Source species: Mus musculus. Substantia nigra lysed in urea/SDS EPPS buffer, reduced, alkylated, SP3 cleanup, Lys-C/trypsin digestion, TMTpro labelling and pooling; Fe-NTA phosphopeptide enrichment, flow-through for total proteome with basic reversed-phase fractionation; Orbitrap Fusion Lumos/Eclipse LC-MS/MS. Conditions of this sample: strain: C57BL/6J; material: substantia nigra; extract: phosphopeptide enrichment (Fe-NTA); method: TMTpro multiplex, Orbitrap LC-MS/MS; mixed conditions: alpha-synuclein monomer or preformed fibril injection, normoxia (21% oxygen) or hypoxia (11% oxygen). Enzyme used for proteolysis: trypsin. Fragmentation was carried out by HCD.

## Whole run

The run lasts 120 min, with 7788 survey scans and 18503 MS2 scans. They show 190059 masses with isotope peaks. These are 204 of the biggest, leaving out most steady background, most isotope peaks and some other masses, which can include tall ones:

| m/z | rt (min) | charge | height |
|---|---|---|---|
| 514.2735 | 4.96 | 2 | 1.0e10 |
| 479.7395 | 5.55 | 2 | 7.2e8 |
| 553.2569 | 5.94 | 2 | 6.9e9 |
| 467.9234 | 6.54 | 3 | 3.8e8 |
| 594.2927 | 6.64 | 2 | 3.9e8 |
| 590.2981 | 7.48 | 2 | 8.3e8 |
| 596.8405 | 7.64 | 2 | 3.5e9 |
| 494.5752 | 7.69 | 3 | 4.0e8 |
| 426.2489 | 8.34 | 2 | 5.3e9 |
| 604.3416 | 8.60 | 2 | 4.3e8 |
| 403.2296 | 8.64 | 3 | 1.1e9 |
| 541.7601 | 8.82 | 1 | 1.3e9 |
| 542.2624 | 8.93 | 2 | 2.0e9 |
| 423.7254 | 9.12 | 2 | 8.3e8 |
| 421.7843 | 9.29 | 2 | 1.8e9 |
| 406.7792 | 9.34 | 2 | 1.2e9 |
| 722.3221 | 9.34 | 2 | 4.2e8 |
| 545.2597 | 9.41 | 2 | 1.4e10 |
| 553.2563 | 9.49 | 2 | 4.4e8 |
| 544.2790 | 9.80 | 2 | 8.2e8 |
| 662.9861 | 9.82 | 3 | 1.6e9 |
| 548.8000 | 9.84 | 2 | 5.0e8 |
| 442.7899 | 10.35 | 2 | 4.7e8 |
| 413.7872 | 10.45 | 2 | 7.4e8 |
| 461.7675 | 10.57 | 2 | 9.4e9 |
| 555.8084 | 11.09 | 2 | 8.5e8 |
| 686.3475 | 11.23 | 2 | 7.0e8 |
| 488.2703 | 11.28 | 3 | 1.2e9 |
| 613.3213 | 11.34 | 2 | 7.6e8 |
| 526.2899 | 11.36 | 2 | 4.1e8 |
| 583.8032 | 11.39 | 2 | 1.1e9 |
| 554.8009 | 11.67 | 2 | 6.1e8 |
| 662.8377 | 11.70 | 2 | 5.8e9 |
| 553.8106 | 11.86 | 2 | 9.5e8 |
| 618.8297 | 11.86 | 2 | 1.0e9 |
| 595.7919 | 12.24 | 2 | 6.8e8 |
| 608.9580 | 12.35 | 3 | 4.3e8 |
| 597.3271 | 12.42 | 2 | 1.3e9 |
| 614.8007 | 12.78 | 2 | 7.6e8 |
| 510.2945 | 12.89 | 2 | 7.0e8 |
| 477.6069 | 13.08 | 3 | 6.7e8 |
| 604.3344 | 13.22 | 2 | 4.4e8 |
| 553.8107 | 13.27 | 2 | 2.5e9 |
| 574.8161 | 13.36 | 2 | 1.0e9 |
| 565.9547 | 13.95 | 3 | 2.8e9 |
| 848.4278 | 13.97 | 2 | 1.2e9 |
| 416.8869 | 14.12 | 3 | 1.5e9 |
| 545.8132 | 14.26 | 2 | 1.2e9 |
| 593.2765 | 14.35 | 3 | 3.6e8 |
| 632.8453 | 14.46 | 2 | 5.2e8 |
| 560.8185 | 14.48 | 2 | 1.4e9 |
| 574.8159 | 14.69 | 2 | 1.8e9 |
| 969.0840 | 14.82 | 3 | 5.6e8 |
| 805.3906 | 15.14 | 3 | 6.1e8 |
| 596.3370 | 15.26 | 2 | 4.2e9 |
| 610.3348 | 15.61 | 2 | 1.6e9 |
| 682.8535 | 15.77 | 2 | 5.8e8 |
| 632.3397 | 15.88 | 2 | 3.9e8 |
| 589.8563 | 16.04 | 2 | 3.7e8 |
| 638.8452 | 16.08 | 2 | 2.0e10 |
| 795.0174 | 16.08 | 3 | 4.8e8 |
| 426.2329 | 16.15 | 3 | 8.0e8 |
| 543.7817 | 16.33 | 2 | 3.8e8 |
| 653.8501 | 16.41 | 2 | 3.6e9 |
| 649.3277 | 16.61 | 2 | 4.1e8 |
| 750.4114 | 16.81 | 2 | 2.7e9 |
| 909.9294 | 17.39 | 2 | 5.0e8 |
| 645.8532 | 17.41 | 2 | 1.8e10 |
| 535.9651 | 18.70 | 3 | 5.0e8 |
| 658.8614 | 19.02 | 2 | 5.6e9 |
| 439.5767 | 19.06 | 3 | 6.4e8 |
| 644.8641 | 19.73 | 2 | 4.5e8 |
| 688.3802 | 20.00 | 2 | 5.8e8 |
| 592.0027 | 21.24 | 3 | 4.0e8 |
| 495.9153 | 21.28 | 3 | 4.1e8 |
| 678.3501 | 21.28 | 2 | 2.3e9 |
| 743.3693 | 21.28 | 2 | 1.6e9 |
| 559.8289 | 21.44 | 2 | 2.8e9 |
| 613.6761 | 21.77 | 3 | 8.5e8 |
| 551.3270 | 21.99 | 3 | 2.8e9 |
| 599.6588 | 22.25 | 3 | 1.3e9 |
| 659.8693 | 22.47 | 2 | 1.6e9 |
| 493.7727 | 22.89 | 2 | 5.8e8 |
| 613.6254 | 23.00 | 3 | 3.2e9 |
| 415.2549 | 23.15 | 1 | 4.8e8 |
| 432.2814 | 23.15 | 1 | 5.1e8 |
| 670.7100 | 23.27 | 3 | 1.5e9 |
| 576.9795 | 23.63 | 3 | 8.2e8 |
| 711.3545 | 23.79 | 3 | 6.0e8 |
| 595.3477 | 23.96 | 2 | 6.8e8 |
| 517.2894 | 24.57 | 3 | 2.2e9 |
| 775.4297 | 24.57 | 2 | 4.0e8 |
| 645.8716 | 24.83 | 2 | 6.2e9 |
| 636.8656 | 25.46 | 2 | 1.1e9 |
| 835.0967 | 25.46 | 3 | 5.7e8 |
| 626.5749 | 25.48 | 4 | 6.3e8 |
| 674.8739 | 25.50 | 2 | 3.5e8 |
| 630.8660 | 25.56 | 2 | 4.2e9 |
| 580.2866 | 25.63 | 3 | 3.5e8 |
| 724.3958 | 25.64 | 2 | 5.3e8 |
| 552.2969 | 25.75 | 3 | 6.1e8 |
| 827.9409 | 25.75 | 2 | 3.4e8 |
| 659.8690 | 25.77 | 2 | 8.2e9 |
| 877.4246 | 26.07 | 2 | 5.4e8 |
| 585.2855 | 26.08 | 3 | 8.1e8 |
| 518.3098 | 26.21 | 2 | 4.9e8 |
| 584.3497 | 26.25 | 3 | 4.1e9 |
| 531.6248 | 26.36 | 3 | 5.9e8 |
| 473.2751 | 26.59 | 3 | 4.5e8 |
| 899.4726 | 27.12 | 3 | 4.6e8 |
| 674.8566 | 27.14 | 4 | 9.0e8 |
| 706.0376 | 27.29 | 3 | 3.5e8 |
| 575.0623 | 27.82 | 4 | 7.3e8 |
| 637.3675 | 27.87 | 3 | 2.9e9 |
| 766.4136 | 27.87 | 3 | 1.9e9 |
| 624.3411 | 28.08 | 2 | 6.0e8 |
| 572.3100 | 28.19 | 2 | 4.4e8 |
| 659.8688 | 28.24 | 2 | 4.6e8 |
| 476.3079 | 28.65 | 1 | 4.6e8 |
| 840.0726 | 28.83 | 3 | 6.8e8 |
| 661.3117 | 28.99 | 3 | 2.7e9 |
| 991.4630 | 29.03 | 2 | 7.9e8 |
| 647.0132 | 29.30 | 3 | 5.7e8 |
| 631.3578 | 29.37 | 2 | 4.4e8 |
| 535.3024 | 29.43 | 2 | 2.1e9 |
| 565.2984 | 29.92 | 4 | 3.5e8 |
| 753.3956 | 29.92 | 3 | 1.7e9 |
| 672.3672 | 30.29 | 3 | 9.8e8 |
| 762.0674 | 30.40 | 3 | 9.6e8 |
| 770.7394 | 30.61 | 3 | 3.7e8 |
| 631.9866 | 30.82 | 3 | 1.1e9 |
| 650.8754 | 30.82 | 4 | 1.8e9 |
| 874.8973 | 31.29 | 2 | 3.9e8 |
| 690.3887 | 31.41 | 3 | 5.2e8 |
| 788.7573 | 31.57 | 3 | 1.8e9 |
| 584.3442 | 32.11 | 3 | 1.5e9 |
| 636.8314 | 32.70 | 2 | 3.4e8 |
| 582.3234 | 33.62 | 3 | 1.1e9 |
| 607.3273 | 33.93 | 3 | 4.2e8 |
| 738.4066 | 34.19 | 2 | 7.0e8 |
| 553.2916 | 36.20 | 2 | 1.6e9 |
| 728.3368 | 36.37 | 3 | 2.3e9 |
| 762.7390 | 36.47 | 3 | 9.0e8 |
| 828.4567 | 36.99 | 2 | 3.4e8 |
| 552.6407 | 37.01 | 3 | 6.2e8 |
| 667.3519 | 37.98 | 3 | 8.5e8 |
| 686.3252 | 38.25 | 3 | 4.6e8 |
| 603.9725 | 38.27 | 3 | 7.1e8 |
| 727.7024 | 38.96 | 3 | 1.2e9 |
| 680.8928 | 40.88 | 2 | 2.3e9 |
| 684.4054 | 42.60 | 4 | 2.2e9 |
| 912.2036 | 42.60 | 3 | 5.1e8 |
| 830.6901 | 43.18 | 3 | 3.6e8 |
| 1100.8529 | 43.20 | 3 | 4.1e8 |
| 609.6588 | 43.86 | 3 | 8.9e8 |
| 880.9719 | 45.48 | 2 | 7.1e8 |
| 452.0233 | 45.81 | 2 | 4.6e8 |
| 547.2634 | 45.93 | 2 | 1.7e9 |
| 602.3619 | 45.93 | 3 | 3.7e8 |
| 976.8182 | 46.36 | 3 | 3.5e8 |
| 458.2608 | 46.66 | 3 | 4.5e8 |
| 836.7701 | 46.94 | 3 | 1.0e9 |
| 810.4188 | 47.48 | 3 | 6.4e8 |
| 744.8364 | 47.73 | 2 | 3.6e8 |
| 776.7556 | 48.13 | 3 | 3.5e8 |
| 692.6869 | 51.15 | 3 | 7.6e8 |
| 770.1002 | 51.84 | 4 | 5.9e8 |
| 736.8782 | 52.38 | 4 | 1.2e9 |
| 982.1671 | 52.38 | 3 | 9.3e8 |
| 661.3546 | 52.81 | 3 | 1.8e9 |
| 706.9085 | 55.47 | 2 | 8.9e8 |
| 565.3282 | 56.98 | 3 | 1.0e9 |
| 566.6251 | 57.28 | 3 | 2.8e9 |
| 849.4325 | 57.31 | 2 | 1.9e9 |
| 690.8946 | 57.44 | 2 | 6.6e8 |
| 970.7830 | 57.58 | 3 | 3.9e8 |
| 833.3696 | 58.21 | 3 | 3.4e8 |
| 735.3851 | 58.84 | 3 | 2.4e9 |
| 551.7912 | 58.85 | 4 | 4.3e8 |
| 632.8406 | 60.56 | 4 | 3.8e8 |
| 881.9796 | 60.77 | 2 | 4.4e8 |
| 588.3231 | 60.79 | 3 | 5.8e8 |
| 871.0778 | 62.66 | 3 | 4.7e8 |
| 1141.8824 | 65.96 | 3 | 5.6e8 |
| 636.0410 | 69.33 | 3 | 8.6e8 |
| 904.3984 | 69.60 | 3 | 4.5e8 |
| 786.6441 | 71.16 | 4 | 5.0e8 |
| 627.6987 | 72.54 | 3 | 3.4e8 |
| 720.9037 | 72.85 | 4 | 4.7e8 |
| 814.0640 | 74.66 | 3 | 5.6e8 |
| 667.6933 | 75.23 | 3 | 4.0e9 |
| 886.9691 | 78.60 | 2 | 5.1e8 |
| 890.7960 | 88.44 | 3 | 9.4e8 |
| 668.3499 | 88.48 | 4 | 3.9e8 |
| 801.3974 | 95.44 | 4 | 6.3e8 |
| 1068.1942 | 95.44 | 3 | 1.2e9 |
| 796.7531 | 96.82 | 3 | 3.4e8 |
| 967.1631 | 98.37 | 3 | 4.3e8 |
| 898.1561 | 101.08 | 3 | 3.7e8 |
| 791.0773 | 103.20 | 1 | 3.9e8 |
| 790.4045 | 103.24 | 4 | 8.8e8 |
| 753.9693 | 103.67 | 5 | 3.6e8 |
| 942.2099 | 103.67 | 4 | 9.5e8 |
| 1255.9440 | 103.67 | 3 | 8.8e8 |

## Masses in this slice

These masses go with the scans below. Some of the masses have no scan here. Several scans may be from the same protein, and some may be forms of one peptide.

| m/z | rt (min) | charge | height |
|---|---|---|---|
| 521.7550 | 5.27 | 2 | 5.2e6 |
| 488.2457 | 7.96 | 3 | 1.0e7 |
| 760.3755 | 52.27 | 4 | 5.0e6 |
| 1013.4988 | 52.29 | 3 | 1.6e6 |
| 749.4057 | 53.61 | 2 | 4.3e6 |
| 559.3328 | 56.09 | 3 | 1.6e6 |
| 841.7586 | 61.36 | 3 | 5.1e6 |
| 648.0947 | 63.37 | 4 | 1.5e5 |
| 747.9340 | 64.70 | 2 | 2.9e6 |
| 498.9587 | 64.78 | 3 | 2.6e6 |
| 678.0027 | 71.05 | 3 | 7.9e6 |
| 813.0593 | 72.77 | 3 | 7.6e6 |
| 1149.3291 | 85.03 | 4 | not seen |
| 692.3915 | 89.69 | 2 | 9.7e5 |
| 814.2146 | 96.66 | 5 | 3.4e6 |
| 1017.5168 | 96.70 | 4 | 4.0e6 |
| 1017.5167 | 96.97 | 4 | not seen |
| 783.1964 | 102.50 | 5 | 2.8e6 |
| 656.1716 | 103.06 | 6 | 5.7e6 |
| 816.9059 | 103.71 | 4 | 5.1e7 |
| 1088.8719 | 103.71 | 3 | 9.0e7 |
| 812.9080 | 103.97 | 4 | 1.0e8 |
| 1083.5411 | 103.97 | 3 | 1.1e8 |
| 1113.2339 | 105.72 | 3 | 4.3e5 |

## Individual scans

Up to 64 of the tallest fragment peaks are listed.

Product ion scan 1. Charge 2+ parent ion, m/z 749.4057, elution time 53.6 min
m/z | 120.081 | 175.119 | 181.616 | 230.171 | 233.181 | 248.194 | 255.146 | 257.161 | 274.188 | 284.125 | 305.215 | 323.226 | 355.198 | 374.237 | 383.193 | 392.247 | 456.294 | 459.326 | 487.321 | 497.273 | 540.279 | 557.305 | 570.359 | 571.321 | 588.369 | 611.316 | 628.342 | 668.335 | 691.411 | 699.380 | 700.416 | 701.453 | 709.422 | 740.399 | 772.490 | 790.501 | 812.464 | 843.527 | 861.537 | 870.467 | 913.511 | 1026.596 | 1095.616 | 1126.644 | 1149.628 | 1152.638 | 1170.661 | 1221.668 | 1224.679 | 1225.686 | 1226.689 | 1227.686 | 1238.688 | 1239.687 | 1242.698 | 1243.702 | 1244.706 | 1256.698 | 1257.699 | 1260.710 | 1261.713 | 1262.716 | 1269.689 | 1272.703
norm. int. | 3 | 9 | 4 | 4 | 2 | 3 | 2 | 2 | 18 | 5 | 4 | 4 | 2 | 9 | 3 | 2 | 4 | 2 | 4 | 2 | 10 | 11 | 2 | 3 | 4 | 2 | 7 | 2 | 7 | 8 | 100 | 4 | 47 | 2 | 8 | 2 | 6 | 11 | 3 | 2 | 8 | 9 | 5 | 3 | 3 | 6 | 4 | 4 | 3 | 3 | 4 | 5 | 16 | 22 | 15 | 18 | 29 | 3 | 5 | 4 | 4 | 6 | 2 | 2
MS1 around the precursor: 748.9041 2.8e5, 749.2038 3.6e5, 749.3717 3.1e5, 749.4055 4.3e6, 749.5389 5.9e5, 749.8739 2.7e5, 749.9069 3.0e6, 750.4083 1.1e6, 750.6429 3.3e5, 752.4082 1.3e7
Candidate peptides:
* (tmtpro)-S(ph)LTLAAPGEVR - 99%
Source protein: Potassium voltage-gated channel subfamily A member 6 (Kcna6, Q61923)
Annotated peaks: 175.12 y1; 257.16 y2-NH3; 274.19 y2; 284.13 PGE internal; 305.22 whole tag; 383.19 PGEV internal; 487.32 b2-H3PO4; 540.28 y5-NH3; 557.31 y5; 588.37 b3-H3PO4; 611.32 y6-NH3; 628.34 y6; 668.34 b3-H2O; 699.38 y7; 700.42 p-H3PO4++; 701.45 b4-H3PO4; 740.40 p-H2O++; 772.49 b5-H3PO4; 812.46 y8; 843.53 b6-H3PO4; 870.47 b5; 913.51 y9; 1026.60 y10; 1126.64 b9-H3PO4

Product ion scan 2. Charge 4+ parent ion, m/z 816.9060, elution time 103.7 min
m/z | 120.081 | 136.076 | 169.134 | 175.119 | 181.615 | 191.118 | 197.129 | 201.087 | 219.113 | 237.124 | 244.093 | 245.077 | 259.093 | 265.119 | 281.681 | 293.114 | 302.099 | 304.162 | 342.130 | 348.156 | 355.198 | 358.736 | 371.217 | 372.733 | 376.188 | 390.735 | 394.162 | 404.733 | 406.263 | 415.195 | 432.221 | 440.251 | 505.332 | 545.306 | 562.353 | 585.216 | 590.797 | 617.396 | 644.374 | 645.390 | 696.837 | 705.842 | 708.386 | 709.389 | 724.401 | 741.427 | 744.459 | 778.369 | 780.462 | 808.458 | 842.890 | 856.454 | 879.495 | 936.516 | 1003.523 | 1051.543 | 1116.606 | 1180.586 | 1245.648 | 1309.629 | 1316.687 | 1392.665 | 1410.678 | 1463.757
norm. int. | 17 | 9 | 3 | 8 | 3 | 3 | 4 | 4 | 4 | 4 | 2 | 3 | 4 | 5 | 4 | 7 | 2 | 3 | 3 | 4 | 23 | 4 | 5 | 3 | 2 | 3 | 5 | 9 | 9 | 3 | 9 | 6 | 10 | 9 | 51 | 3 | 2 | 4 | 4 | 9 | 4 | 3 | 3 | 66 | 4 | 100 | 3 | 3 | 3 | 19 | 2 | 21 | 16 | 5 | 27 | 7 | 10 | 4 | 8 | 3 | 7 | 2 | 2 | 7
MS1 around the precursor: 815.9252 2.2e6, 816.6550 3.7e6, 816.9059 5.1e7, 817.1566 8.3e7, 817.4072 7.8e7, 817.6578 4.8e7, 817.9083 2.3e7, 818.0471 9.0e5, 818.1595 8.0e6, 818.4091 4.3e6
Candidate peptides:
* (tmtpro)-TVGM(ox)VAGDEETYEVFAELFDPVIQER - 99%
Source protein: Creatine kinase U-type, mitochondrial (Ckmt1, P30275)
Annotated peaks: 120.08 Imm-F; 136.08 Imm-Y; 169.13 PV-CO internal; 175.12 y1; 191.12 FA-CO internal; 197.13 PV internal; 201.09 AE internal; 219.11 FA internal; 237.12 TY-CO internal; 244.09 AGD internal; 245.08 DE internal; 259.09 EE internal; 265.12 TY internal; 293.11 YE internal; 302.10 GDE internal; 304.16 y2; 348.16 FAE internal; 371.22 y6++; 376.19 EVF internal; 394.16 ETY internal; 406.26 b1; 415.20 y3-NH3; 432.22 y3; 505.33 b2; 545.31 y4; 562.35 b3; 644.37 y5; 645.39 b4-CH4SO; 709.39 b4; 724.40 y6-NH3; 741.43 y6; 744.46 b5-CH4SO; 780.46 a5; 808.46 b5; 856.45 y7; 879.50 b6; 936.52 b7; 1003.52 y8; 1051.54 b8; 1116.61 y9; 1180.59 b9; 1245.65 y10; 1309.63 b10; 1316.69 y11; 1392.67 b11-H2O; 1410.68 b11; 1463.76 y12

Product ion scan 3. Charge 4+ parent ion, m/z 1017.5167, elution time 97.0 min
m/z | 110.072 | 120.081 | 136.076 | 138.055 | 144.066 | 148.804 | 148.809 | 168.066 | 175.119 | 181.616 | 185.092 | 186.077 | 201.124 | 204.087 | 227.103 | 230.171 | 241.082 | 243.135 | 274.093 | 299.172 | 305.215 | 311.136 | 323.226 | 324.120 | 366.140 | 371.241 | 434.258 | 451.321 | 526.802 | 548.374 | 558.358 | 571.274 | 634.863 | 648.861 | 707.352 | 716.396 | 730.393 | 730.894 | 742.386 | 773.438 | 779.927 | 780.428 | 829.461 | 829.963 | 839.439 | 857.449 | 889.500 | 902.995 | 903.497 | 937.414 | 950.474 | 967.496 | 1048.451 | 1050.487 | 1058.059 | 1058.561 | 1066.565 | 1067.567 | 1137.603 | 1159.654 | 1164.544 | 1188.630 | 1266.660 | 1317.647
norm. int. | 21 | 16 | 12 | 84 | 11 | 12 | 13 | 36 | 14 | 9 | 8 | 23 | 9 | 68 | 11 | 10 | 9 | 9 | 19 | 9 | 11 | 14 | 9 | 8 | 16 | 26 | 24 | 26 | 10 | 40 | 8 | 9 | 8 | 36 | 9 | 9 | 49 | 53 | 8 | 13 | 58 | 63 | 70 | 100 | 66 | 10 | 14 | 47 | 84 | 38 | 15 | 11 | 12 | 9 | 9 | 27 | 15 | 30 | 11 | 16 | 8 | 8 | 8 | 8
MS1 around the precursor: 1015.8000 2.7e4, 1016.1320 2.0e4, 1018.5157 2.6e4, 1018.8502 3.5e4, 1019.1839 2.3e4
Candidate peptides:
* (tmtpro)-EPLELTTAHYVVFPSGSLEETVQAVQPSSQS(ph)PVR - 65%
* (tmtpro)-EPLELTTAHYVVFPSGSLEETVQAVQPSS(ph)QSPVR - 15%
* (tmtpro)-EPLELTTAHYVVFPSGSLEETVQAVQPS(ph)SQSPVR - 10%
Positional isomers that this scan does not fully resolve.
Source protein: Cationic amino acid transporter 4 (Slc7a4, Q8BLQ7)
Annotated peaks (first sequence): 110.07 Imm-H; 120.08 Imm-F; 136.08 Imm-Y; 175.12 y1; 299.17 VQA internal; 305.22 whole tag; 371.24 y3; 434.26 b1; 571.27 PSGSLE internal; 648.86 b9++; 730.39 b10++; 730.89 b10++ isotope; 742.39 y7-H3PO4; 773.44 b4; 779.93 b11++; 780.43 b11++ isotope; 829.46 b12++; 829.96 b12++ isotope; 839.44 y8-H3PO4; 903.00 b13++; 903.50 b13++ isotope; 937.41 y8; 967.50 y9-H3PO4; 1048.45 y9-NH3; 1058.06 b17-H2O++; 1066.57 y10-H3PO4; 1137.60 y11-H3PO4; 1159.65 b8; 1164.54 y10

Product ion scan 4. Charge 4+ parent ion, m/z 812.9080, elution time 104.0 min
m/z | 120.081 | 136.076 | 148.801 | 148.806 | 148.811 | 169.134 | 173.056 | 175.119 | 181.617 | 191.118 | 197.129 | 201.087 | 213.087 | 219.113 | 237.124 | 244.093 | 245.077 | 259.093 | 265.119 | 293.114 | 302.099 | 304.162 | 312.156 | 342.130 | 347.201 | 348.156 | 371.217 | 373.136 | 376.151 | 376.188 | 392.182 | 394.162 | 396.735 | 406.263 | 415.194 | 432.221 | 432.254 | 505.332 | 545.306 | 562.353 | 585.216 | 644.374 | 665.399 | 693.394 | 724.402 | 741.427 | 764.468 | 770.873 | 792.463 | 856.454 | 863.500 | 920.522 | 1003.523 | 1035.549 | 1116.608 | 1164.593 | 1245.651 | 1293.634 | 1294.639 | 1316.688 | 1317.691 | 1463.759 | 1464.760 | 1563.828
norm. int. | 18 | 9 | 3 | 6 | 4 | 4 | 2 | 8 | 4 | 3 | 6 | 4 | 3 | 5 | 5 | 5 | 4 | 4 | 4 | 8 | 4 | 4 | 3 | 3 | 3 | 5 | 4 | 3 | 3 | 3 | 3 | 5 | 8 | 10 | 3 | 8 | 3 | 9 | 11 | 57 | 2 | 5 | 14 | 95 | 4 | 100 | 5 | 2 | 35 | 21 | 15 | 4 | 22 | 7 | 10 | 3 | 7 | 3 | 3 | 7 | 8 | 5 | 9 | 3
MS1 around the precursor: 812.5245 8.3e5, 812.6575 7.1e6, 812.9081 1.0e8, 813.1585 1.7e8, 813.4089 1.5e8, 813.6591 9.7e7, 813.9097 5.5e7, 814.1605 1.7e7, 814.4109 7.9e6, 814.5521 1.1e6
Relative to scan 2, this peptide measures about 15.99 Da lighter. Recurring here: that scan's y6, y6++, y7, y8, y9, y10, y11 and y12. Moved by the same mass: that scan's b4 to 693.39, b5 to 792.46, b6 to 863.50, b7 to 920.52, b8 to 1035.55.
Candidate peptides:
* (tmtpro)-TVGMVAGDEETYEVFAELFDPVIQER - 99%
Source protein: Creatine kinase U-type, mitochondrial (Ckmt1, P30275)
Annotated peaks: 120.08 Imm-F; 136.08 Imm-Y; 169.13 PV-CO internal; 173.06 GD internal; 175.12 y1; 191.12 FA-CO internal; 197.13 PV internal; 201.09 AE internal; 213.09 DP internal; 219.11 FA internal; 237.12 TY-CO internal; 244.09 AGD internal; 245.08 DE internal; 259.09 EE internal; 265.12 TY internal; 293.11 YE internal; 302.10 GDE internal; 304.16 y2; 312.16 DPV internal; 348.16 FAE internal; 371.22 y6++; 373.14 AGDE internal; 376.15 ETY-H2O internal; 376.19 EVF internal; 392.18 YEV internal; 394.16 ETY internal; 406.26 b1; 415.19 y3-NH3; 432.22 y3; 505.33 b2; 545.31 y4; 562.35 b3; 644.37 y5; 665.40 a4; 693.39 b4; 724.40 y6-NH3; 741.43 y6; 764.47 a5; 792.46 b5; 856.45 y7; 863.50 b6; 920.52 b7; 1003.52 y8; 1035.55 b8; 1116.61 y9; 1164.59 b9; 1245.65 y10; 1293.63 b10; 1294.64 b10 isotope; 1316.69 y11; 1317.69 y11 isotope; 1463.76 y12; 1464.76 y12 isotope

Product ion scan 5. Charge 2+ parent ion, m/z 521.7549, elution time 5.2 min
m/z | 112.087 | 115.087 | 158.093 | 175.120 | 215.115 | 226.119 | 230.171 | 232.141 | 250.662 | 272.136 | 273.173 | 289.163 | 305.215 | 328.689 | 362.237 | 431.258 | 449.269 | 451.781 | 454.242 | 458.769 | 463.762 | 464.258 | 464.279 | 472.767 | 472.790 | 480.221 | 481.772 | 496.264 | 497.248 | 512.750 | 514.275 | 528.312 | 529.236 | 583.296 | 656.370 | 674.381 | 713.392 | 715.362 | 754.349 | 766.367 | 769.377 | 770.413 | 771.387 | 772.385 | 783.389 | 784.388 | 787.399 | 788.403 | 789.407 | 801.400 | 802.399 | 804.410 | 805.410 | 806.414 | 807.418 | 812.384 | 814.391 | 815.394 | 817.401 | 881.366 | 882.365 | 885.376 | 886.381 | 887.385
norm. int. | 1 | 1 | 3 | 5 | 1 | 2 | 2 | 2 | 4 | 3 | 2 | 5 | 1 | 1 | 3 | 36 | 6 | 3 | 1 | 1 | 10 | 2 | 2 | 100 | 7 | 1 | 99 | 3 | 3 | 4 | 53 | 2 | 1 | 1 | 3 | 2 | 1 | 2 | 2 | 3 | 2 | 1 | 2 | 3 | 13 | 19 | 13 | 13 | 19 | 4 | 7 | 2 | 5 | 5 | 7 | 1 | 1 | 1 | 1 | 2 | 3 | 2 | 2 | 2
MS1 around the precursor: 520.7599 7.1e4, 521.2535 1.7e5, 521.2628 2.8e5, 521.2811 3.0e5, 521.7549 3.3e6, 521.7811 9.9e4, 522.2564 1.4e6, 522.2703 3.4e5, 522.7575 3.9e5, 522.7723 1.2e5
Candidate peptides:
* (tmtpro)-GS(ph)PQGGR - 99%
Source protein: F-actin-uncapping protein LRRC16A (Carmil1, Q6EDY6)
Annotated peaks: 112.09 Imm-R-NH3; 158.09 y1-NH3; 175.12 y1; 215.12 y2-NH3; 226.12 PQ internal; 232.14 y2; 272.14 y3-NH3; 289.16 y3; 305.22 whole tag; 362.24 b1; 431.26 b2-H3PO4; 472.77 p-H3PO4++; 497.25 y5-NH3; 512.75 p-H2O++; 514.28 y5; 528.31 b3-H3PO4; 529.24 b2; 583.30 y6-H3PO4; 656.37 b4-H3PO4; 713.39 b5-H3PO4; 754.35 b4; 770.41 b6-H3PO4

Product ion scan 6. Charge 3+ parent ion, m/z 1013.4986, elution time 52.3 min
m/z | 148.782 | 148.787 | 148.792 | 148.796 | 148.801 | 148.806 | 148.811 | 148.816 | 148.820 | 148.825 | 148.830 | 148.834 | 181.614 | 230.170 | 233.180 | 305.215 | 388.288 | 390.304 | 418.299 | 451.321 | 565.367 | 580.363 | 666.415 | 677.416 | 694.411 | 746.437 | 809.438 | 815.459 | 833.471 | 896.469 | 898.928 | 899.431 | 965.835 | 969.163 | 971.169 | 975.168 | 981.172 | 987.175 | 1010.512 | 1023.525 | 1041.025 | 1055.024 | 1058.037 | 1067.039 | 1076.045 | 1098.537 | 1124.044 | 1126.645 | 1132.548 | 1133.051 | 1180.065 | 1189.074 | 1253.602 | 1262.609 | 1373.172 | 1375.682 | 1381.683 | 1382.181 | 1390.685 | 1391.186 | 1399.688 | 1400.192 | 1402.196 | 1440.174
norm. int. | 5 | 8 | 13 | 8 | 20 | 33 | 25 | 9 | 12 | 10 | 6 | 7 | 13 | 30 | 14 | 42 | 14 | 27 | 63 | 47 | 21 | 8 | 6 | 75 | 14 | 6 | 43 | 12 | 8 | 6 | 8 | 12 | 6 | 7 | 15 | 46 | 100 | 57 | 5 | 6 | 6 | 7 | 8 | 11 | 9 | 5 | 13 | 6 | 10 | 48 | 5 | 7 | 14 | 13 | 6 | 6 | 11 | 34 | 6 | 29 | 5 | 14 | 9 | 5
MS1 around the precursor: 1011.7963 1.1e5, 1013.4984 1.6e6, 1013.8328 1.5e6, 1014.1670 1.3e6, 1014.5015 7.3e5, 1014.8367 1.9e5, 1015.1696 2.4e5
Candidate peptides:
* (tmtpro)-LFEDSGGNSGGSGGGGRPTLSS(ph)PEK(tmtpro) - 85%
* (tmtpro)-LFEDSGGNSGGSGGGGRPTLS(ph)SPEK(tmtpro) - 10%
Positional isomers that this scan does not fully resolve.
Source protein: SLIT and NTRK-like protein 3 (Slitrk3, Q810B9)
Annotated peaks (first sequence): 305.22 whole tag; 390.30 a1; 418.30 b1; 451.32 y1; 565.37 b2; 580.36 y2; 666.42 a3; 677.42 y3; 694.41 b3; 746.44 y4-H3PO4; 809.44 b4; 833.47 y5-H3PO4; 896.47 b5; 898.93 b17++; 899.43 b17++ isotope; 1010.51 b7; 1124.04 y22-H3PO4++; 1132.55 b22-H3PO4++

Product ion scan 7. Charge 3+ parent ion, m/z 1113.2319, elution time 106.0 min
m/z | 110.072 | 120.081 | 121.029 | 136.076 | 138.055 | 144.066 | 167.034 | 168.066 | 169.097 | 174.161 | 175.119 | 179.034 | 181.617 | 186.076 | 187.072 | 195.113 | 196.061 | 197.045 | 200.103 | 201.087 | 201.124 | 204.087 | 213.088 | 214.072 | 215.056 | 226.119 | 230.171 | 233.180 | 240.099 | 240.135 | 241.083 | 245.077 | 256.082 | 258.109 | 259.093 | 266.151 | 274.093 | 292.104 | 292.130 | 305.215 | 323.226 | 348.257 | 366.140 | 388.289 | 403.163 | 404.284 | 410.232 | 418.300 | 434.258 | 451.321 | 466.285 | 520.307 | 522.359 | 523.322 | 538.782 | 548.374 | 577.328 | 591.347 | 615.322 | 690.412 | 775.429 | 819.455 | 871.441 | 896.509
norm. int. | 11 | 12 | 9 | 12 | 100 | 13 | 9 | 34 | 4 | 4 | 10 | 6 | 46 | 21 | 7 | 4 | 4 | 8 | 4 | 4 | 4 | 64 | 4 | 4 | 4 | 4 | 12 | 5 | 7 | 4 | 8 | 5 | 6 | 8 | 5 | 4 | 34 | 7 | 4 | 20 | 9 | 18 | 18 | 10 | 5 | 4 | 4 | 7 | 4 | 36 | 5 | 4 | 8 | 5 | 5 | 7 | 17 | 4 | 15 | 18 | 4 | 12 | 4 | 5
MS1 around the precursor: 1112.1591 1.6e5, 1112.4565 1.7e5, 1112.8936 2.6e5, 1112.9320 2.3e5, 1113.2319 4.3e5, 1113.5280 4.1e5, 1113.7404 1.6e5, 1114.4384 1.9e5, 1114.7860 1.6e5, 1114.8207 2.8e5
Candidate peptides: unassigned

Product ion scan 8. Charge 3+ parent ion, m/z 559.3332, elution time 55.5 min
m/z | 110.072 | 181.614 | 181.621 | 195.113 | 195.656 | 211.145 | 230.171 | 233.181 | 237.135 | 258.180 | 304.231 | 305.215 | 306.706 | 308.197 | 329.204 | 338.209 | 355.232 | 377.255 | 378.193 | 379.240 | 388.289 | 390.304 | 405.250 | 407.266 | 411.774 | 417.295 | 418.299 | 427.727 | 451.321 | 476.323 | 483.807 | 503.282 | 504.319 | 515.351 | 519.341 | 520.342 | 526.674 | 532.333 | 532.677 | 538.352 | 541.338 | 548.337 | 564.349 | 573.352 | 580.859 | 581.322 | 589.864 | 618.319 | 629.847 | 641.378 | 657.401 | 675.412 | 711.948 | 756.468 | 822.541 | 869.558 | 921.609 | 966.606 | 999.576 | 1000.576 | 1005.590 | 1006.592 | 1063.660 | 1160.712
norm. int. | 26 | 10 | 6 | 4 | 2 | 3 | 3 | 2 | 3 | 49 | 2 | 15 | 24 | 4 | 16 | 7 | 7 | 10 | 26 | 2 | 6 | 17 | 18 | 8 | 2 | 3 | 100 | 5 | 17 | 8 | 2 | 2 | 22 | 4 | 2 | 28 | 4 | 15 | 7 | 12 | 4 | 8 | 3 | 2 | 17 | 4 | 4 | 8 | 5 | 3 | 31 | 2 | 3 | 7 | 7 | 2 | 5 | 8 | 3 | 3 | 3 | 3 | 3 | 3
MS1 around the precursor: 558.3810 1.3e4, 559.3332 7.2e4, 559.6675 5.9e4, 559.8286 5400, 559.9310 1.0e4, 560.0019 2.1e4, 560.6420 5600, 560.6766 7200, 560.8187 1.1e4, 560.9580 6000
Candidate peptides:
* (tmtpro)-IPPPLVHS(ph)K(tmtpro) - 99%
Source protein: Creatine kinase U-type, mitochondrial (Ckmt1, P30275)
Annotated peaks: 110.07 Imm-H; 195.11 PP internal; 211.15 PL internal; 237.14 VH internal; 305.22 whole tag; 308.20 PPL internal; 329.20 y3-H3PO4++; 378.19 y3++; 390.30 a1; 405.25 PPPL internal; 407.27 PPLV internal; 418.30 b1; 427.73 y4++; 451.32 y1; 483.81 y6-H3PO4++; 504.32 PPPLV internal; 515.35 b2; 520.34 y2-H3PO4; 526.67 p-H3PO4+++; 532.33 y7-H3PO4++; 564.35 b8-H3PO4++; 580.86 y8-H3PO4++; 581.32 y7++; 618.32 y2; 629.85 y8++; 641.38 PPPLVH internal; 657.40 y3-H3PO4; 756.47 y4-H3PO4; 822.54 b5; 869.56 y5-H3PO4; 921.61 b6; 966.61 y6-H3PO4; 1063.66 y7-H3PO4; 1160.71 y8-H3PO4

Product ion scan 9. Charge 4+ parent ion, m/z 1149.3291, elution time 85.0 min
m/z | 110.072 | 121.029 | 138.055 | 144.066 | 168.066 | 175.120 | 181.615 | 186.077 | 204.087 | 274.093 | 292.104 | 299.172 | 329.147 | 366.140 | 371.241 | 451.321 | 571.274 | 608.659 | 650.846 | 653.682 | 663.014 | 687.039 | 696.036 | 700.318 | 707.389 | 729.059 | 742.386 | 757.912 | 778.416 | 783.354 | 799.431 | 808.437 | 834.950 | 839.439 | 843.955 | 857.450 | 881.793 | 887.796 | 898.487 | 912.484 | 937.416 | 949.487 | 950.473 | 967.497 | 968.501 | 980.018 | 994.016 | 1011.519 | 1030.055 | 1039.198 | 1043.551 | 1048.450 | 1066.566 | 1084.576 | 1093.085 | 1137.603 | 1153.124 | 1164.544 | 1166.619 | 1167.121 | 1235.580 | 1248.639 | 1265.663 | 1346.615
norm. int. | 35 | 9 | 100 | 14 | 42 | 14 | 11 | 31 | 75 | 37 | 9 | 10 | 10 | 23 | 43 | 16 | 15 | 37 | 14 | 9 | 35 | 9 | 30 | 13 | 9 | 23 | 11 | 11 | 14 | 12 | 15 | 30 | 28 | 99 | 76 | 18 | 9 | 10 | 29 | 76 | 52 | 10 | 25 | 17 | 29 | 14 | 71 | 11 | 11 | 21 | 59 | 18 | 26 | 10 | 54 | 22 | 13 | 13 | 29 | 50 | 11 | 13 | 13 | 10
Candidate peptides:
* (tmtpro)-ENQREPLELTTAHYVVFPSGSLEETVQAVQPSSQS(ph)PVR - 75%
* (tmtpro)-ENQREPLELTTAHYVVFPSGSLEETVQAVQPSS(ph)QSPVR - 15%
* (tmtpro)-ENQREPLELTTAHYVVFPSGSLEETVQAVQPS(ph)SQSPVR - 10%
Positional isomers that this scan does not fully resolve.
Source protein: Cationic amino acid transporter 4 (Slc7a4, Q8BLQ7)
Annotated peaks (first sequence): 110.07 Imm-H; 175.12 y1; 299.17 VQA internal; 329.15 PSGS internal; 371.24 y3; 571.27 PSGSLE internal; 608.66 b13+++; 650.85 b8++; 663.01 b14+++; 696.04 b15+++; 707.39 b9++; 729.06 b16+++; 742.39 y7-H3PO4; 757.91 b10++; 799.43 b11-H2O++; 808.44 b11++; 834.95 b12-H2O++; 839.44 b19+++; 843.96 b12++; 912.48 b13++; 937.42 y8; 967.50 y9-H3PO4; 994.02 b14++; 1043.55 b15++; 1048.45 y9-NH3; 1066.57 y10-H3PO4; 1084.58 b16-NH3++; 1093.09 b16++; 1137.60 y11-H3PO4; 1164.54 y10; 1166.62 b17++; 1167.12 b17++ isotope; 1235.58 y11; 1265.66 y12-H3PO4; 1346.62 y12-NH3

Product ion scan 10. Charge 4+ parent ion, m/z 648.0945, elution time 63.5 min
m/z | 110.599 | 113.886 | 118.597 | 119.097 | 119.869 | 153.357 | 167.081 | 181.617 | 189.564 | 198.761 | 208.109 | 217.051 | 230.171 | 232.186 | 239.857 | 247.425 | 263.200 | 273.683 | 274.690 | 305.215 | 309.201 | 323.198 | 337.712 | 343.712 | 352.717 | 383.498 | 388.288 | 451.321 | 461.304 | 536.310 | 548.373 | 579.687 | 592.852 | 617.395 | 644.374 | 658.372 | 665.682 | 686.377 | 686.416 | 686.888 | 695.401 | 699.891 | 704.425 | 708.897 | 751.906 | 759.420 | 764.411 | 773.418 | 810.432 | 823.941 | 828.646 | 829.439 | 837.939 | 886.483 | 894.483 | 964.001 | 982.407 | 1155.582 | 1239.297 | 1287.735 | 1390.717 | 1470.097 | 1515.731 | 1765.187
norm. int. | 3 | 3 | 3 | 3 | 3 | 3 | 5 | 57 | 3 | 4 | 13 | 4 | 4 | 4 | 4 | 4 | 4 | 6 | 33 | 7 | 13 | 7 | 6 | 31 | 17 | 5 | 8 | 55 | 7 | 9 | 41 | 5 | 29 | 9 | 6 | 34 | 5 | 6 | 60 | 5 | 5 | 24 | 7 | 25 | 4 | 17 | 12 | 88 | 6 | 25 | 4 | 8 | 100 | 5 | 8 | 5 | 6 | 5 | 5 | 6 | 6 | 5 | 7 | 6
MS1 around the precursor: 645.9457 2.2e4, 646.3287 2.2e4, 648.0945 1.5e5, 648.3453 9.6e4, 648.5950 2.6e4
Candidate peptides:
* (tmtpro)-SERPPTVLMTEELSS(ph)PK(tmtpro) - 99%
Source protein: F-actin-uncapping protein LRRC16A (Carmil1, Q6EDY6)
Annotated peaks: 274.69 y2++; 305.22 whole tag; 309.20 y3-H3PO4++; 352.72 y4-H3PO4++; 451.32 y1; 536.31 b7++; 548.37 y2; 592.85 b8++; 617.40 y3-H3PO4; 658.37 b9++; 699.89 b10-H2O++; 704.43 y4-H3PO4; 708.90 b10++; 764.41 b11-H2O++; 773.42 b11++; 837.94 b12++; 894.48 b13++

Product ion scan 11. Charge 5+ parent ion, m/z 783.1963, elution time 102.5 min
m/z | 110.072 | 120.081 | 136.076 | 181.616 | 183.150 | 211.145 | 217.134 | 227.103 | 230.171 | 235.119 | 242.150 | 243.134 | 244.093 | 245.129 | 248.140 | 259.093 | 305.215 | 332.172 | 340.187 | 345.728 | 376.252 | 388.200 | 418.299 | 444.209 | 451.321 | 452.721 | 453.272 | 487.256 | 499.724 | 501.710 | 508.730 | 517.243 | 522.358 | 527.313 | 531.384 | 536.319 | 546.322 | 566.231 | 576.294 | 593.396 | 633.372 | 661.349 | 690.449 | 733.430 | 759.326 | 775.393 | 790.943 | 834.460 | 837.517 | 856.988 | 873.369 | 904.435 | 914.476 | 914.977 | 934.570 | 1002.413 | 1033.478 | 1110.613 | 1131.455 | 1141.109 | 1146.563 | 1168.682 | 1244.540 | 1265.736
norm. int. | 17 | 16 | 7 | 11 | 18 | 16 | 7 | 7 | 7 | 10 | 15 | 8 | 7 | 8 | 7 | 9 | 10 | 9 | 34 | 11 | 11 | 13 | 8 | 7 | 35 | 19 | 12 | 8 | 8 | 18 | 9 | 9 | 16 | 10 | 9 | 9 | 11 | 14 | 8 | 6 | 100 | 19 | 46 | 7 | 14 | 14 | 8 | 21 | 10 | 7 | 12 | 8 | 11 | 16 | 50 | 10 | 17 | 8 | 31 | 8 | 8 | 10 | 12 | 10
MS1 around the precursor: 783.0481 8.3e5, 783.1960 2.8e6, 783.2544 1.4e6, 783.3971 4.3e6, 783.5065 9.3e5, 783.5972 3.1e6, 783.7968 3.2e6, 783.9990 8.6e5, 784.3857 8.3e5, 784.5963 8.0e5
Candidate peptides:
* (tmtpro)-AS(ph)TDNEELLQFPLELC(cam)SDSLPPHPFPAAK(tmtpro) - 75%
* (tmtpro)-AST(ph)DNEELLQFPLELC(cam)SDSLPPHPFPAAK(tmtpro) - 25%
Positional isomers that this scan does not fully resolve.
Source protein: C2 domain-containing protein 5 (C2cd5, Q7TPS5)
Annotated peaks (first sequence): 110.07 Imm-H; 120.08 Imm-F; 183.15 PL-CO internal; 211.15 PL internal; 217.13 FP-CO internal; 235.12 PH internal; 242.15 LQ internal; 243.13 EL internal; 244.09 NE internal; 245.13 FP internal; 259.09 EE internal; 305.22 whole tag; 332.17 PPH internal; 340.19 PLE internal; 345.73 y4++; 376.25 b1; 451.32 y1; 453.27 PLEL internal; 487.26 FPLE internal; 522.36 y2; 536.32 y7++; 546.32 b3-H3PO4; 576.29 PPHPF internal; 593.40 y3; 633.37 y9++; 661.35 b4-H3PO4; 690.45 y4; 733.43 y11++; 759.33 b4; 775.39 b5-H3PO4; 790.94 y12++; 834.46 y13++; 837.52 y5; 873.37 b5; 904.44 b6-H3PO4; 914.48 y14++; 914.98 y14++ isotope; 934.57 y6; 1002.41 b6; 1033.48 b7-H3PO4; 1131.46 b7; 1146.56 b8-H3PO4; 1168.68 y8; 1244.54 b8; 1265.74 y9

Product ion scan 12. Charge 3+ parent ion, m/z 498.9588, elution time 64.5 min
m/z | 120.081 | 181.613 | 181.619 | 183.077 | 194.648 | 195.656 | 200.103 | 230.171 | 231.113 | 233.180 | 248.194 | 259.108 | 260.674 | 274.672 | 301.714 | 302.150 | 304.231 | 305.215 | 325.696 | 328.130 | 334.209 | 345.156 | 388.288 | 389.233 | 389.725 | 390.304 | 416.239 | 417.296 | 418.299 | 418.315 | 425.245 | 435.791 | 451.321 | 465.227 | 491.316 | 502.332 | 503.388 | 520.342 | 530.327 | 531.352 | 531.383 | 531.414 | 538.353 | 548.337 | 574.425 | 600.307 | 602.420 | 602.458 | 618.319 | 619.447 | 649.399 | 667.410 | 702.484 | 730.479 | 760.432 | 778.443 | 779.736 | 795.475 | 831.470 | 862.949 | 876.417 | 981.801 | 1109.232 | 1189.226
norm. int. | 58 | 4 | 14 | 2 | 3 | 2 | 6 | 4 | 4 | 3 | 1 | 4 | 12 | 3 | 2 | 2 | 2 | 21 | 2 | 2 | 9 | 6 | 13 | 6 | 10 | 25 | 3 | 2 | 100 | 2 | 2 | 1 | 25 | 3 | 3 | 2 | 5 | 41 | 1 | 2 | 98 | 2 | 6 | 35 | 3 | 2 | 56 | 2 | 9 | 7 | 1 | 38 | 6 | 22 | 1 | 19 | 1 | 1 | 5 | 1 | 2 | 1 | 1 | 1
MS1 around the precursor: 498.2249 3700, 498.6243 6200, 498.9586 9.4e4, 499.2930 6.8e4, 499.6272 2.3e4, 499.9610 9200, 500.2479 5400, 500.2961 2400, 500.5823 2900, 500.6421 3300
Candidate peptides:
* (tmtpro)-IIAQFS(ph)K(tmtpro) - 95%
Source protein: NHS-like protein 2 (Nhsl2, B1AXH1)
Annotated peaks: 120.08 Imm-F; 200.10 AQ internal; 260.67 y2-H3PO4++; 305.22 whole tag; 334.21 y3-H3PO4++; 390.30 a1; 418.30 b1; 451.32 y1; 503.39 a2; 520.34 y2-H3PO4; 531.38 b2; 574.43 a3; 600.31 y2-H2O; 602.42 b3; 618.32 y2; 667.41 y3-H3PO4; 702.48 a4; 730.48 b4; 795.48 y4-H3PO4; 876.42 y4-NH3

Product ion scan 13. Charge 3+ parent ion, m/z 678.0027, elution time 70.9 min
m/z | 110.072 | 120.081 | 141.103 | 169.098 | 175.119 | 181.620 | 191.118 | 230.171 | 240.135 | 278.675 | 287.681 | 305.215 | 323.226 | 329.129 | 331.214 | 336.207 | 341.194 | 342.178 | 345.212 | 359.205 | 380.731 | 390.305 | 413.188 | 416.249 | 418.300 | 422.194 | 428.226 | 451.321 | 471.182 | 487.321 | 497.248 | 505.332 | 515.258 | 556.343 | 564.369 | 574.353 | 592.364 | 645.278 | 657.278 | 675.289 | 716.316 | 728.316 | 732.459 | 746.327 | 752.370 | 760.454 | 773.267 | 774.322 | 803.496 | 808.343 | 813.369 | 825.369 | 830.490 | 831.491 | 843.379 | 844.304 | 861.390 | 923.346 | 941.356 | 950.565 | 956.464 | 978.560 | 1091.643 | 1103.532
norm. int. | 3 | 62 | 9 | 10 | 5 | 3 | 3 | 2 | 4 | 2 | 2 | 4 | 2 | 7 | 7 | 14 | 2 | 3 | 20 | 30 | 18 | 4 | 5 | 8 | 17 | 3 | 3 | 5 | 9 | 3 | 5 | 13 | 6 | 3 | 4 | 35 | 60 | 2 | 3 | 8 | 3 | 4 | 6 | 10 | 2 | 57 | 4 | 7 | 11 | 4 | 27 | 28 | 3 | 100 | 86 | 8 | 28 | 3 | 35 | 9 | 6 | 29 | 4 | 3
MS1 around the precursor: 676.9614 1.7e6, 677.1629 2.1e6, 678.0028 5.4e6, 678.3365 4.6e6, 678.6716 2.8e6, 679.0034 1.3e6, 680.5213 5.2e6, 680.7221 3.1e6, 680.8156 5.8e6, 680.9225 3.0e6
Candidate peptides:
* (tmtpro)-LSSPAAFLPAC(cam)SS(ph)PSR - 95%
* (tmtpro)-LSSPAAFLPAC(cam)S(ph)SPSR - 5%
Positional isomers that this scan does not fully resolve.
Source protein: C2 domain-containing protein 5 (C2cd5, Q7TPS5)
Annotated peaks (first sequence): 120.08 Imm-F; 141.10 PA-CO internal; 169.10 PA internal; 175.12 y1; 240.14 PAA internal; 305.22 whole tag; 329.13 PAC(cam) internal; 341.19 y3-H2O; 342.18 y3-NH3; 359.21 y3; 390.31 a1; 418.30 b1; 422.19 y8-H3PO4++; 428.23 y4-H3PO4; 471.18 y8++; 487.32 b2-H2O; 505.33 b2; 515.26 y5-H3PO4; 564.37 a3; 574.35 b3-H2O; 592.36 b3; 675.29 y6-H3PO4; 732.46 a5; 746.33 y7-H3PO4; 760.45 b5; 773.27 y6; 803.50 a6; 831.49 b6; 843.38 y8-H3PO4; 844.30 y7; 923.35 y8-H2O; 941.36 y8; 950.57 a7; 956.46 y9-H3PO4; 978.56 b7; 1091.64 b8; 1103.53 y10-H3PO4

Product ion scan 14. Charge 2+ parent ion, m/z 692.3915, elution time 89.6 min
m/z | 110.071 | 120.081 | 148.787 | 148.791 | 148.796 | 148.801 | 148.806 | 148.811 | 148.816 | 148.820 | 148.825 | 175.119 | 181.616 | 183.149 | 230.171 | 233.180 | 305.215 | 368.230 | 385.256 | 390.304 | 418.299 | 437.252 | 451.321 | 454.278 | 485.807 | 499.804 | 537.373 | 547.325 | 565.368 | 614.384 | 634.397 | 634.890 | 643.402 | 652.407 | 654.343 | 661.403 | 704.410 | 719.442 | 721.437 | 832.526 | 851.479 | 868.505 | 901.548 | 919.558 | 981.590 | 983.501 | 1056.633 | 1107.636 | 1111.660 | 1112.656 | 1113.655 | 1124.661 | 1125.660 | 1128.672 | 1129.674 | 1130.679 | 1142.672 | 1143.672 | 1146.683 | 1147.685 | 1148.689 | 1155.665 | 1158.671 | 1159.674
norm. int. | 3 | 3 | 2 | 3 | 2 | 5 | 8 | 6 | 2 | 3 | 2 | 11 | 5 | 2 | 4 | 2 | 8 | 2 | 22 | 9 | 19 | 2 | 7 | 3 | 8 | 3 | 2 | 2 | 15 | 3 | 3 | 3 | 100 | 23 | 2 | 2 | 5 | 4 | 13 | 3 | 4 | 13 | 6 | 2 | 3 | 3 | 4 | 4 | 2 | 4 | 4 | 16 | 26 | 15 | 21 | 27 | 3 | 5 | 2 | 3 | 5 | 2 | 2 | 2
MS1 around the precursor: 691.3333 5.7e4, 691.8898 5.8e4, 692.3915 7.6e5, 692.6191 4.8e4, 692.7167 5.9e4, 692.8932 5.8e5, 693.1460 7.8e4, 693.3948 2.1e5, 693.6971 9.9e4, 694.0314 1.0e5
Candidate peptides:
* (tmtpro)-IFPGLS(ph)PLR - 99%
Source protein: F-actin-uncapping protein LRRC16A (Carmil1, Q6EDY6)
Annotated peaks: 120.08 Imm-F; 175.12 y1; 305.22 whole tag; 368.23 y3-NH3; 385.26 y3; 390.30 a1; 418.30 b1; 454.28 y4-H3PO4; 537.37 a2; 565.37 b2; 643.40 p-H3PO4++; 719.44 b4; 721.44 y7-H3PO4; 832.53 b5; 868.51 y8-H3PO4; 901.55 b6-H3PO4

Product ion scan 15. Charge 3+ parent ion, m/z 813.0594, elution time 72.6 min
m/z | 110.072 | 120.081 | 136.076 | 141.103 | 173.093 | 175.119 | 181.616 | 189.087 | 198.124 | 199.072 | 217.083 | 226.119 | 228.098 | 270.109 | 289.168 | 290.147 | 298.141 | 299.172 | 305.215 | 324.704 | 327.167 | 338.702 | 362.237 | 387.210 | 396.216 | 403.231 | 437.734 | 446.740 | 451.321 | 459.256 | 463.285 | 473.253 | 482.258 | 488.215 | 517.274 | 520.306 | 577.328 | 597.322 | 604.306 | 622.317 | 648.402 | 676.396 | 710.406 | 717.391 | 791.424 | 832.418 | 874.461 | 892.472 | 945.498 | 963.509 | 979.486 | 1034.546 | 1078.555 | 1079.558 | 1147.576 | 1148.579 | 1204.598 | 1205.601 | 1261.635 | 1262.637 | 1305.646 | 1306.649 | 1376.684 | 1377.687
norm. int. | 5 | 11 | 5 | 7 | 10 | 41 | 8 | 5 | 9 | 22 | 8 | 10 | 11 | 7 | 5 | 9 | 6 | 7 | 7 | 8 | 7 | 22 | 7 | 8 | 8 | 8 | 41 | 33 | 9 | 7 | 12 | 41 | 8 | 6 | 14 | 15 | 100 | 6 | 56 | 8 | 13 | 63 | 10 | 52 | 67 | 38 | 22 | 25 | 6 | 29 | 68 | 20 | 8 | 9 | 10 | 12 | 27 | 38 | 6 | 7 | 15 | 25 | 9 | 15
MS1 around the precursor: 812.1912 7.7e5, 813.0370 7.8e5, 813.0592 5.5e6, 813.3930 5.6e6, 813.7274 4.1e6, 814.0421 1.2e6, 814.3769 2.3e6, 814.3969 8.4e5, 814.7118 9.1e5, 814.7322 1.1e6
Candidate peptides:
* (tmtpro)-GTGGVDTAATGS(ph)VFDISNLDR - 98%
Source protein: Creatine kinase U-type, mitochondrial (Ckmt1, P30275)
Annotated peaks: 120.08 Imm-F; 173.09 TA internal; 175.12 y1; 189.09 DT-CO internal; 199.07 DT-H2O internal; 217.08 DT internal; 290.15 y2; 305.22 whole tag; 362.24 b1; 403.23 y3; 463.29 b2; 517.27 y4; 520.31 b3; 577.33 b4; 604.31 y5; 648.40 a5; 676.40 b5; 717.39 y6; 791.42 b6; 832.42 y7; 874.46 b7-H2O; 892.47 b7; 945.50 b8-H2O; 963.51 b8; 979.49 y8; 1034.55 b9; 1078.56 y9; 1079.56 y9 isotope; 1147.58 y10-H3PO4; 1148.58 y10-H3PO4 isotope; 1204.60 y11-H3PO4; 1205.60 y11-H3PO4 isotope; 1261.64 b12-H3PO4; 1262.64 b12-H3PO4 isotope; 1305.65 y12-H3PO4; 1306.65 y12-H3PO4 isotope; 1376.68 y13-H3PO4; 1377.69 y13-H3PO4 isotope

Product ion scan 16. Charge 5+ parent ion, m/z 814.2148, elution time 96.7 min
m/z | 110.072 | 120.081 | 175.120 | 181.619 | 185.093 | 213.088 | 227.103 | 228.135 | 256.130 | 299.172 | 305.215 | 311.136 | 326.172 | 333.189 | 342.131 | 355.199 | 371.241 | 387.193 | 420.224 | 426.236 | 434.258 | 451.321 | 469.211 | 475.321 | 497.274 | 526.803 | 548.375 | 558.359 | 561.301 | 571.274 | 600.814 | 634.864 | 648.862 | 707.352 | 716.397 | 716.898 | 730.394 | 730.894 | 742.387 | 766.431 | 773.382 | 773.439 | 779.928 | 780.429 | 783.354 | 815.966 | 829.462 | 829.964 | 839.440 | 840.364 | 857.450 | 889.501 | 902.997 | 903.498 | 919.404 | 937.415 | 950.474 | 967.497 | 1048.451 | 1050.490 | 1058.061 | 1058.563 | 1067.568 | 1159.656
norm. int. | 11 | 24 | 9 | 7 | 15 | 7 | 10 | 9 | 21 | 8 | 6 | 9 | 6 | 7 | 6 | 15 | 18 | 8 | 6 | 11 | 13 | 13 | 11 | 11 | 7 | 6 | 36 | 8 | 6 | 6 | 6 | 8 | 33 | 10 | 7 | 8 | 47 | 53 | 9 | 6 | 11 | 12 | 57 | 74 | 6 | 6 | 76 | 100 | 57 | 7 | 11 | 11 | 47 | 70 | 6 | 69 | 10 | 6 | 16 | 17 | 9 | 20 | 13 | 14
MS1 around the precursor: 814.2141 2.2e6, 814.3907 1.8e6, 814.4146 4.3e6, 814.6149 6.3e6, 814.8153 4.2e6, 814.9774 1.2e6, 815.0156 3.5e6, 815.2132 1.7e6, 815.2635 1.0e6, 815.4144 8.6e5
Candidate peptides:
* (tmtpro)-EPLELTTAHYVVFPSGSLEETVQAVQPSSQS(ph)PVR - 70%
* (tmtpro)-EPLELTTAHYVVFPSGSLEETVQAVQPSS(ph)QSPVR - 10%
* (tmtpro)-EPLELTTAHYVVFPSGSLEETVQAVQPS(ph)SQSPVR - 5%
Positional isomers that this scan does not fully resolve.
Source protein: Cationic amino acid transporter 4 (Slc7a4, Q8BLQ7)
Annotated peaks (first sequence): 110.07 Imm-H; 120.08 Imm-F; 175.12 y1; 185.09 PS internal; 228.14 VQ internal; 299.17 VQA internal; 305.22 whole tag; 371.24 y3; 420.22 y8-H3PO4++; 434.26 b1; 469.21 y8++; 571.27 PSGSLE internal; 648.86 b9++; 730.39 b10++; 730.89 b10++ isotope; 742.39 y7-H3PO4; 773.38 y14-H2O++; 773.44 b4; 779.93 b11++; 780.43 b11++ isotope; 829.46 b12++; 829.96 b12++ isotope; 839.44 y8-H3PO4; 840.36 y7; 903.00 b13++; 903.50 b13++ isotope; 919.40 y8-H2O; 937.42 y8; 967.50 y9-H3PO4; 1048.45 y9-NH3; 1058.06 b17-H2O++; 1058.56 b17-H2O++ isotope; 1159.66 b8

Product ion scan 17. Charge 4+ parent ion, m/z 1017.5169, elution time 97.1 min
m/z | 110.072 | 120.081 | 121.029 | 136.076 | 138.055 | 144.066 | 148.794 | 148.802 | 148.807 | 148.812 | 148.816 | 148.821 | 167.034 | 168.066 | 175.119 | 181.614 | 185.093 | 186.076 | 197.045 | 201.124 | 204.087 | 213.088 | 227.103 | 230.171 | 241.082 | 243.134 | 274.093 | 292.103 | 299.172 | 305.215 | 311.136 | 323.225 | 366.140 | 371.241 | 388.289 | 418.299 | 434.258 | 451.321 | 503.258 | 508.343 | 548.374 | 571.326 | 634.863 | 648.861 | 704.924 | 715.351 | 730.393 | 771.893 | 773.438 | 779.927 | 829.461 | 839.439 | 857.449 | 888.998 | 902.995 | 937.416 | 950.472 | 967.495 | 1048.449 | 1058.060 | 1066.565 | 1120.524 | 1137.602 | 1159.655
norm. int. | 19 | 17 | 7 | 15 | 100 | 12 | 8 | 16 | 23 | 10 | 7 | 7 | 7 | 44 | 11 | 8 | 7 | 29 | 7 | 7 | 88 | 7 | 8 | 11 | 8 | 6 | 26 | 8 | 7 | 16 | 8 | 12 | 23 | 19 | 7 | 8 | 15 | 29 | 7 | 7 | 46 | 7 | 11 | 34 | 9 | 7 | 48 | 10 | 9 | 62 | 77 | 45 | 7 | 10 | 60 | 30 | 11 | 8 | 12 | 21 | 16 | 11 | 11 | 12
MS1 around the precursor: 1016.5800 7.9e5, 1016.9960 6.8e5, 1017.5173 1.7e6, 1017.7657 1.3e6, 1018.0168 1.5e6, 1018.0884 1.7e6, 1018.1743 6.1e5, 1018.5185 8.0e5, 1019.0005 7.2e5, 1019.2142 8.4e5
Candidate peptides:
* (tmtpro)-EPLELTTAHYVVFPSGSLEETVQAVQPSSQS(ph)PVR - 65%
* (tmtpro)-EPLELTTAHYVVFPSGSLEETVQAVQPSS(ph)QSPVR - 10%
* (tmtpro)-EPLELTTAHYVVFPSGSLEETVQAVQPS(ph)SQSPVR - 10%
Positional isomers that this scan does not fully resolve.
Source protein: Cationic amino acid transporter 4 (Slc7a4, Q8BLQ7)
Annotated peaks (first sequence): 110.07 Imm-H; 120.08 Imm-F; 136.08 Imm-Y; 175.12 y1; 185.09 PS internal; 201.12 SL internal; 243.13 LE internal; 299.17 VQA internal; 305.22 whole tag; 371.24 y3; 434.26 b1; 648.86 b9++; 730.39 b10++; 773.44 b4; 779.93 b11++; 829.46 b12++; 839.44 y8-H3PO4; 903.00 b13++; 937.42 y8; 967.50 y9-H3PO4; 1048.45 y9-NH3; 1058.06 b17-H2O++; 1066.57 y10-H3PO4; 1137.60 y11-H3PO4; 1159.66 b8

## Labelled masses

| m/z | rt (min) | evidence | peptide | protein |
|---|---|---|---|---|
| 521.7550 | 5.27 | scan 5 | (tmtpro)-GS(ph)PQGGR | Carmil1 |
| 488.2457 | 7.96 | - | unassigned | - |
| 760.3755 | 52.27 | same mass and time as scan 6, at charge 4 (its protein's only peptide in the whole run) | (tmtpro)-LFEDSGGNSGGSGGGGRPTLSS(ph)PEK(tmtpro) (site uncertain) | Slitrk3 (rests on one peptide) |
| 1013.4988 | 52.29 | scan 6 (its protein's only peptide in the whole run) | (tmtpro)-LFEDSGGNSGGSGGGGRPTLSS(ph)PEK(tmtpro) (site uncertain) | Slitrk3 (rests on one peptide) |
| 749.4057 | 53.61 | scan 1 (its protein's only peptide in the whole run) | (tmtpro)-S(ph)LTLAAPGEVR | Kcna6 (rests on one peptide) |
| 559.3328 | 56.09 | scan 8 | (tmtpro)-IPPPLVHS(ph)K(tmtpro) | Ckmt1 |
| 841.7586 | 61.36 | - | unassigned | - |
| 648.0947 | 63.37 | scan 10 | (tmtpro)-SERPPTVLMTEELSS(ph)PK(tmtpro) | Carmil1 |
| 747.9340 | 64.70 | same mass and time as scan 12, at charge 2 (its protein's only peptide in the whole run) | (tmtpro)-IIAQFS(ph)K(tmtpro) | Nhsl2 (rests on one peptide) |
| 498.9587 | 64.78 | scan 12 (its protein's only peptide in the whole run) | (tmtpro)-IIAQFS(ph)K(tmtpro) | Nhsl2 (rests on one peptide) |
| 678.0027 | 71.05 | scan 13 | (tmtpro)-LSSPAAFLPAC(cam)SS(ph)PSR (site uncertain) | C2cd5 |
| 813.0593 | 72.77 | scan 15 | (tmtpro)-GTGGVDTAATGS(ph)VFDISNLDR | Ckmt1 |
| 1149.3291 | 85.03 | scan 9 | (tmtpro)-ENQREPLELTTAHYVVFPSGSLEETVQAVQPSSQS(ph)PVR (site uncertain) | Slc7a4 |
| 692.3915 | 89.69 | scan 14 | (tmtpro)-IFPGLS(ph)PLR | Carmil1 |
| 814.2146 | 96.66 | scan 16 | (tmtpro)-EPLELTTAHYVVFPSGSLEETVQAVQPSSQS(ph)PVR (site uncertain) | Slc7a4 |
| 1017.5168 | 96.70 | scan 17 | (tmtpro)-EPLELTTAHYVVFPSGSLEETVQAVQPSSQS(ph)PVR (site uncertain) | Slc7a4 |
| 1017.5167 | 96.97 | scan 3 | (tmtpro)-EPLELTTAHYVVFPSGSLEETVQAVQPSSQS(ph)PVR (site uncertain) | Slc7a4 |
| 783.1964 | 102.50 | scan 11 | (tmtpro)-AS(ph)TDNEELLQFPLELC(cam)SDSLPPHPFPAAK(tmtpro) (site uncertain) | C2cd5 |
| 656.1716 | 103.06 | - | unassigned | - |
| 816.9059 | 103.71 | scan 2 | (tmtpro)-TVGM(ox)VAGDEETYEVFAELFDPVIQER | Ckmt1 |
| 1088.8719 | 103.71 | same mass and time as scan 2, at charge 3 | (tmtpro)-TVGM(ox)VAGDEETYEVFAELFDPVIQER | Ckmt1 |
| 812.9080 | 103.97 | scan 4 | (tmtpro)-TVGMVAGDEETYEVFAELFDPVIQER | Ckmt1 |
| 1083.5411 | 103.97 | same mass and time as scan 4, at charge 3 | (tmtpro)-TVGMVAGDEETYEVFAELFDPVIQER | Ckmt1 |
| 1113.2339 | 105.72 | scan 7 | unassigned | - |

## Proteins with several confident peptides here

- Scans 2, 4, 8 and 15: 3 peptides of Creatine kinase U-type, mitochondrial (Ckmt1, P30275). These scans cover residues 105-130, 355-375 and 409-417 of its 418 residues.
- Scans 3, 9, 16 and 17: 2 peptides of Cationic amino acid transporter 4 (Slc7a4, Q8BLQ7). These scans cover residues 592-629 of its 635 residues.
- Scans 5, 10 and 14: 3 peptides of F-actin-uncapping protein LRRC16A (Carmil1, Q6EDY6). These scans cover residues 117-125, 1082-1098 and 1152-1158 of its 1374 residues.
- Scans 11 and 13: 2 peptides of C2 domain-containing protein 5 (C2cd5, Q7TPS5). These scans cover residues 248-263 and 816-844 of its 1016 residues.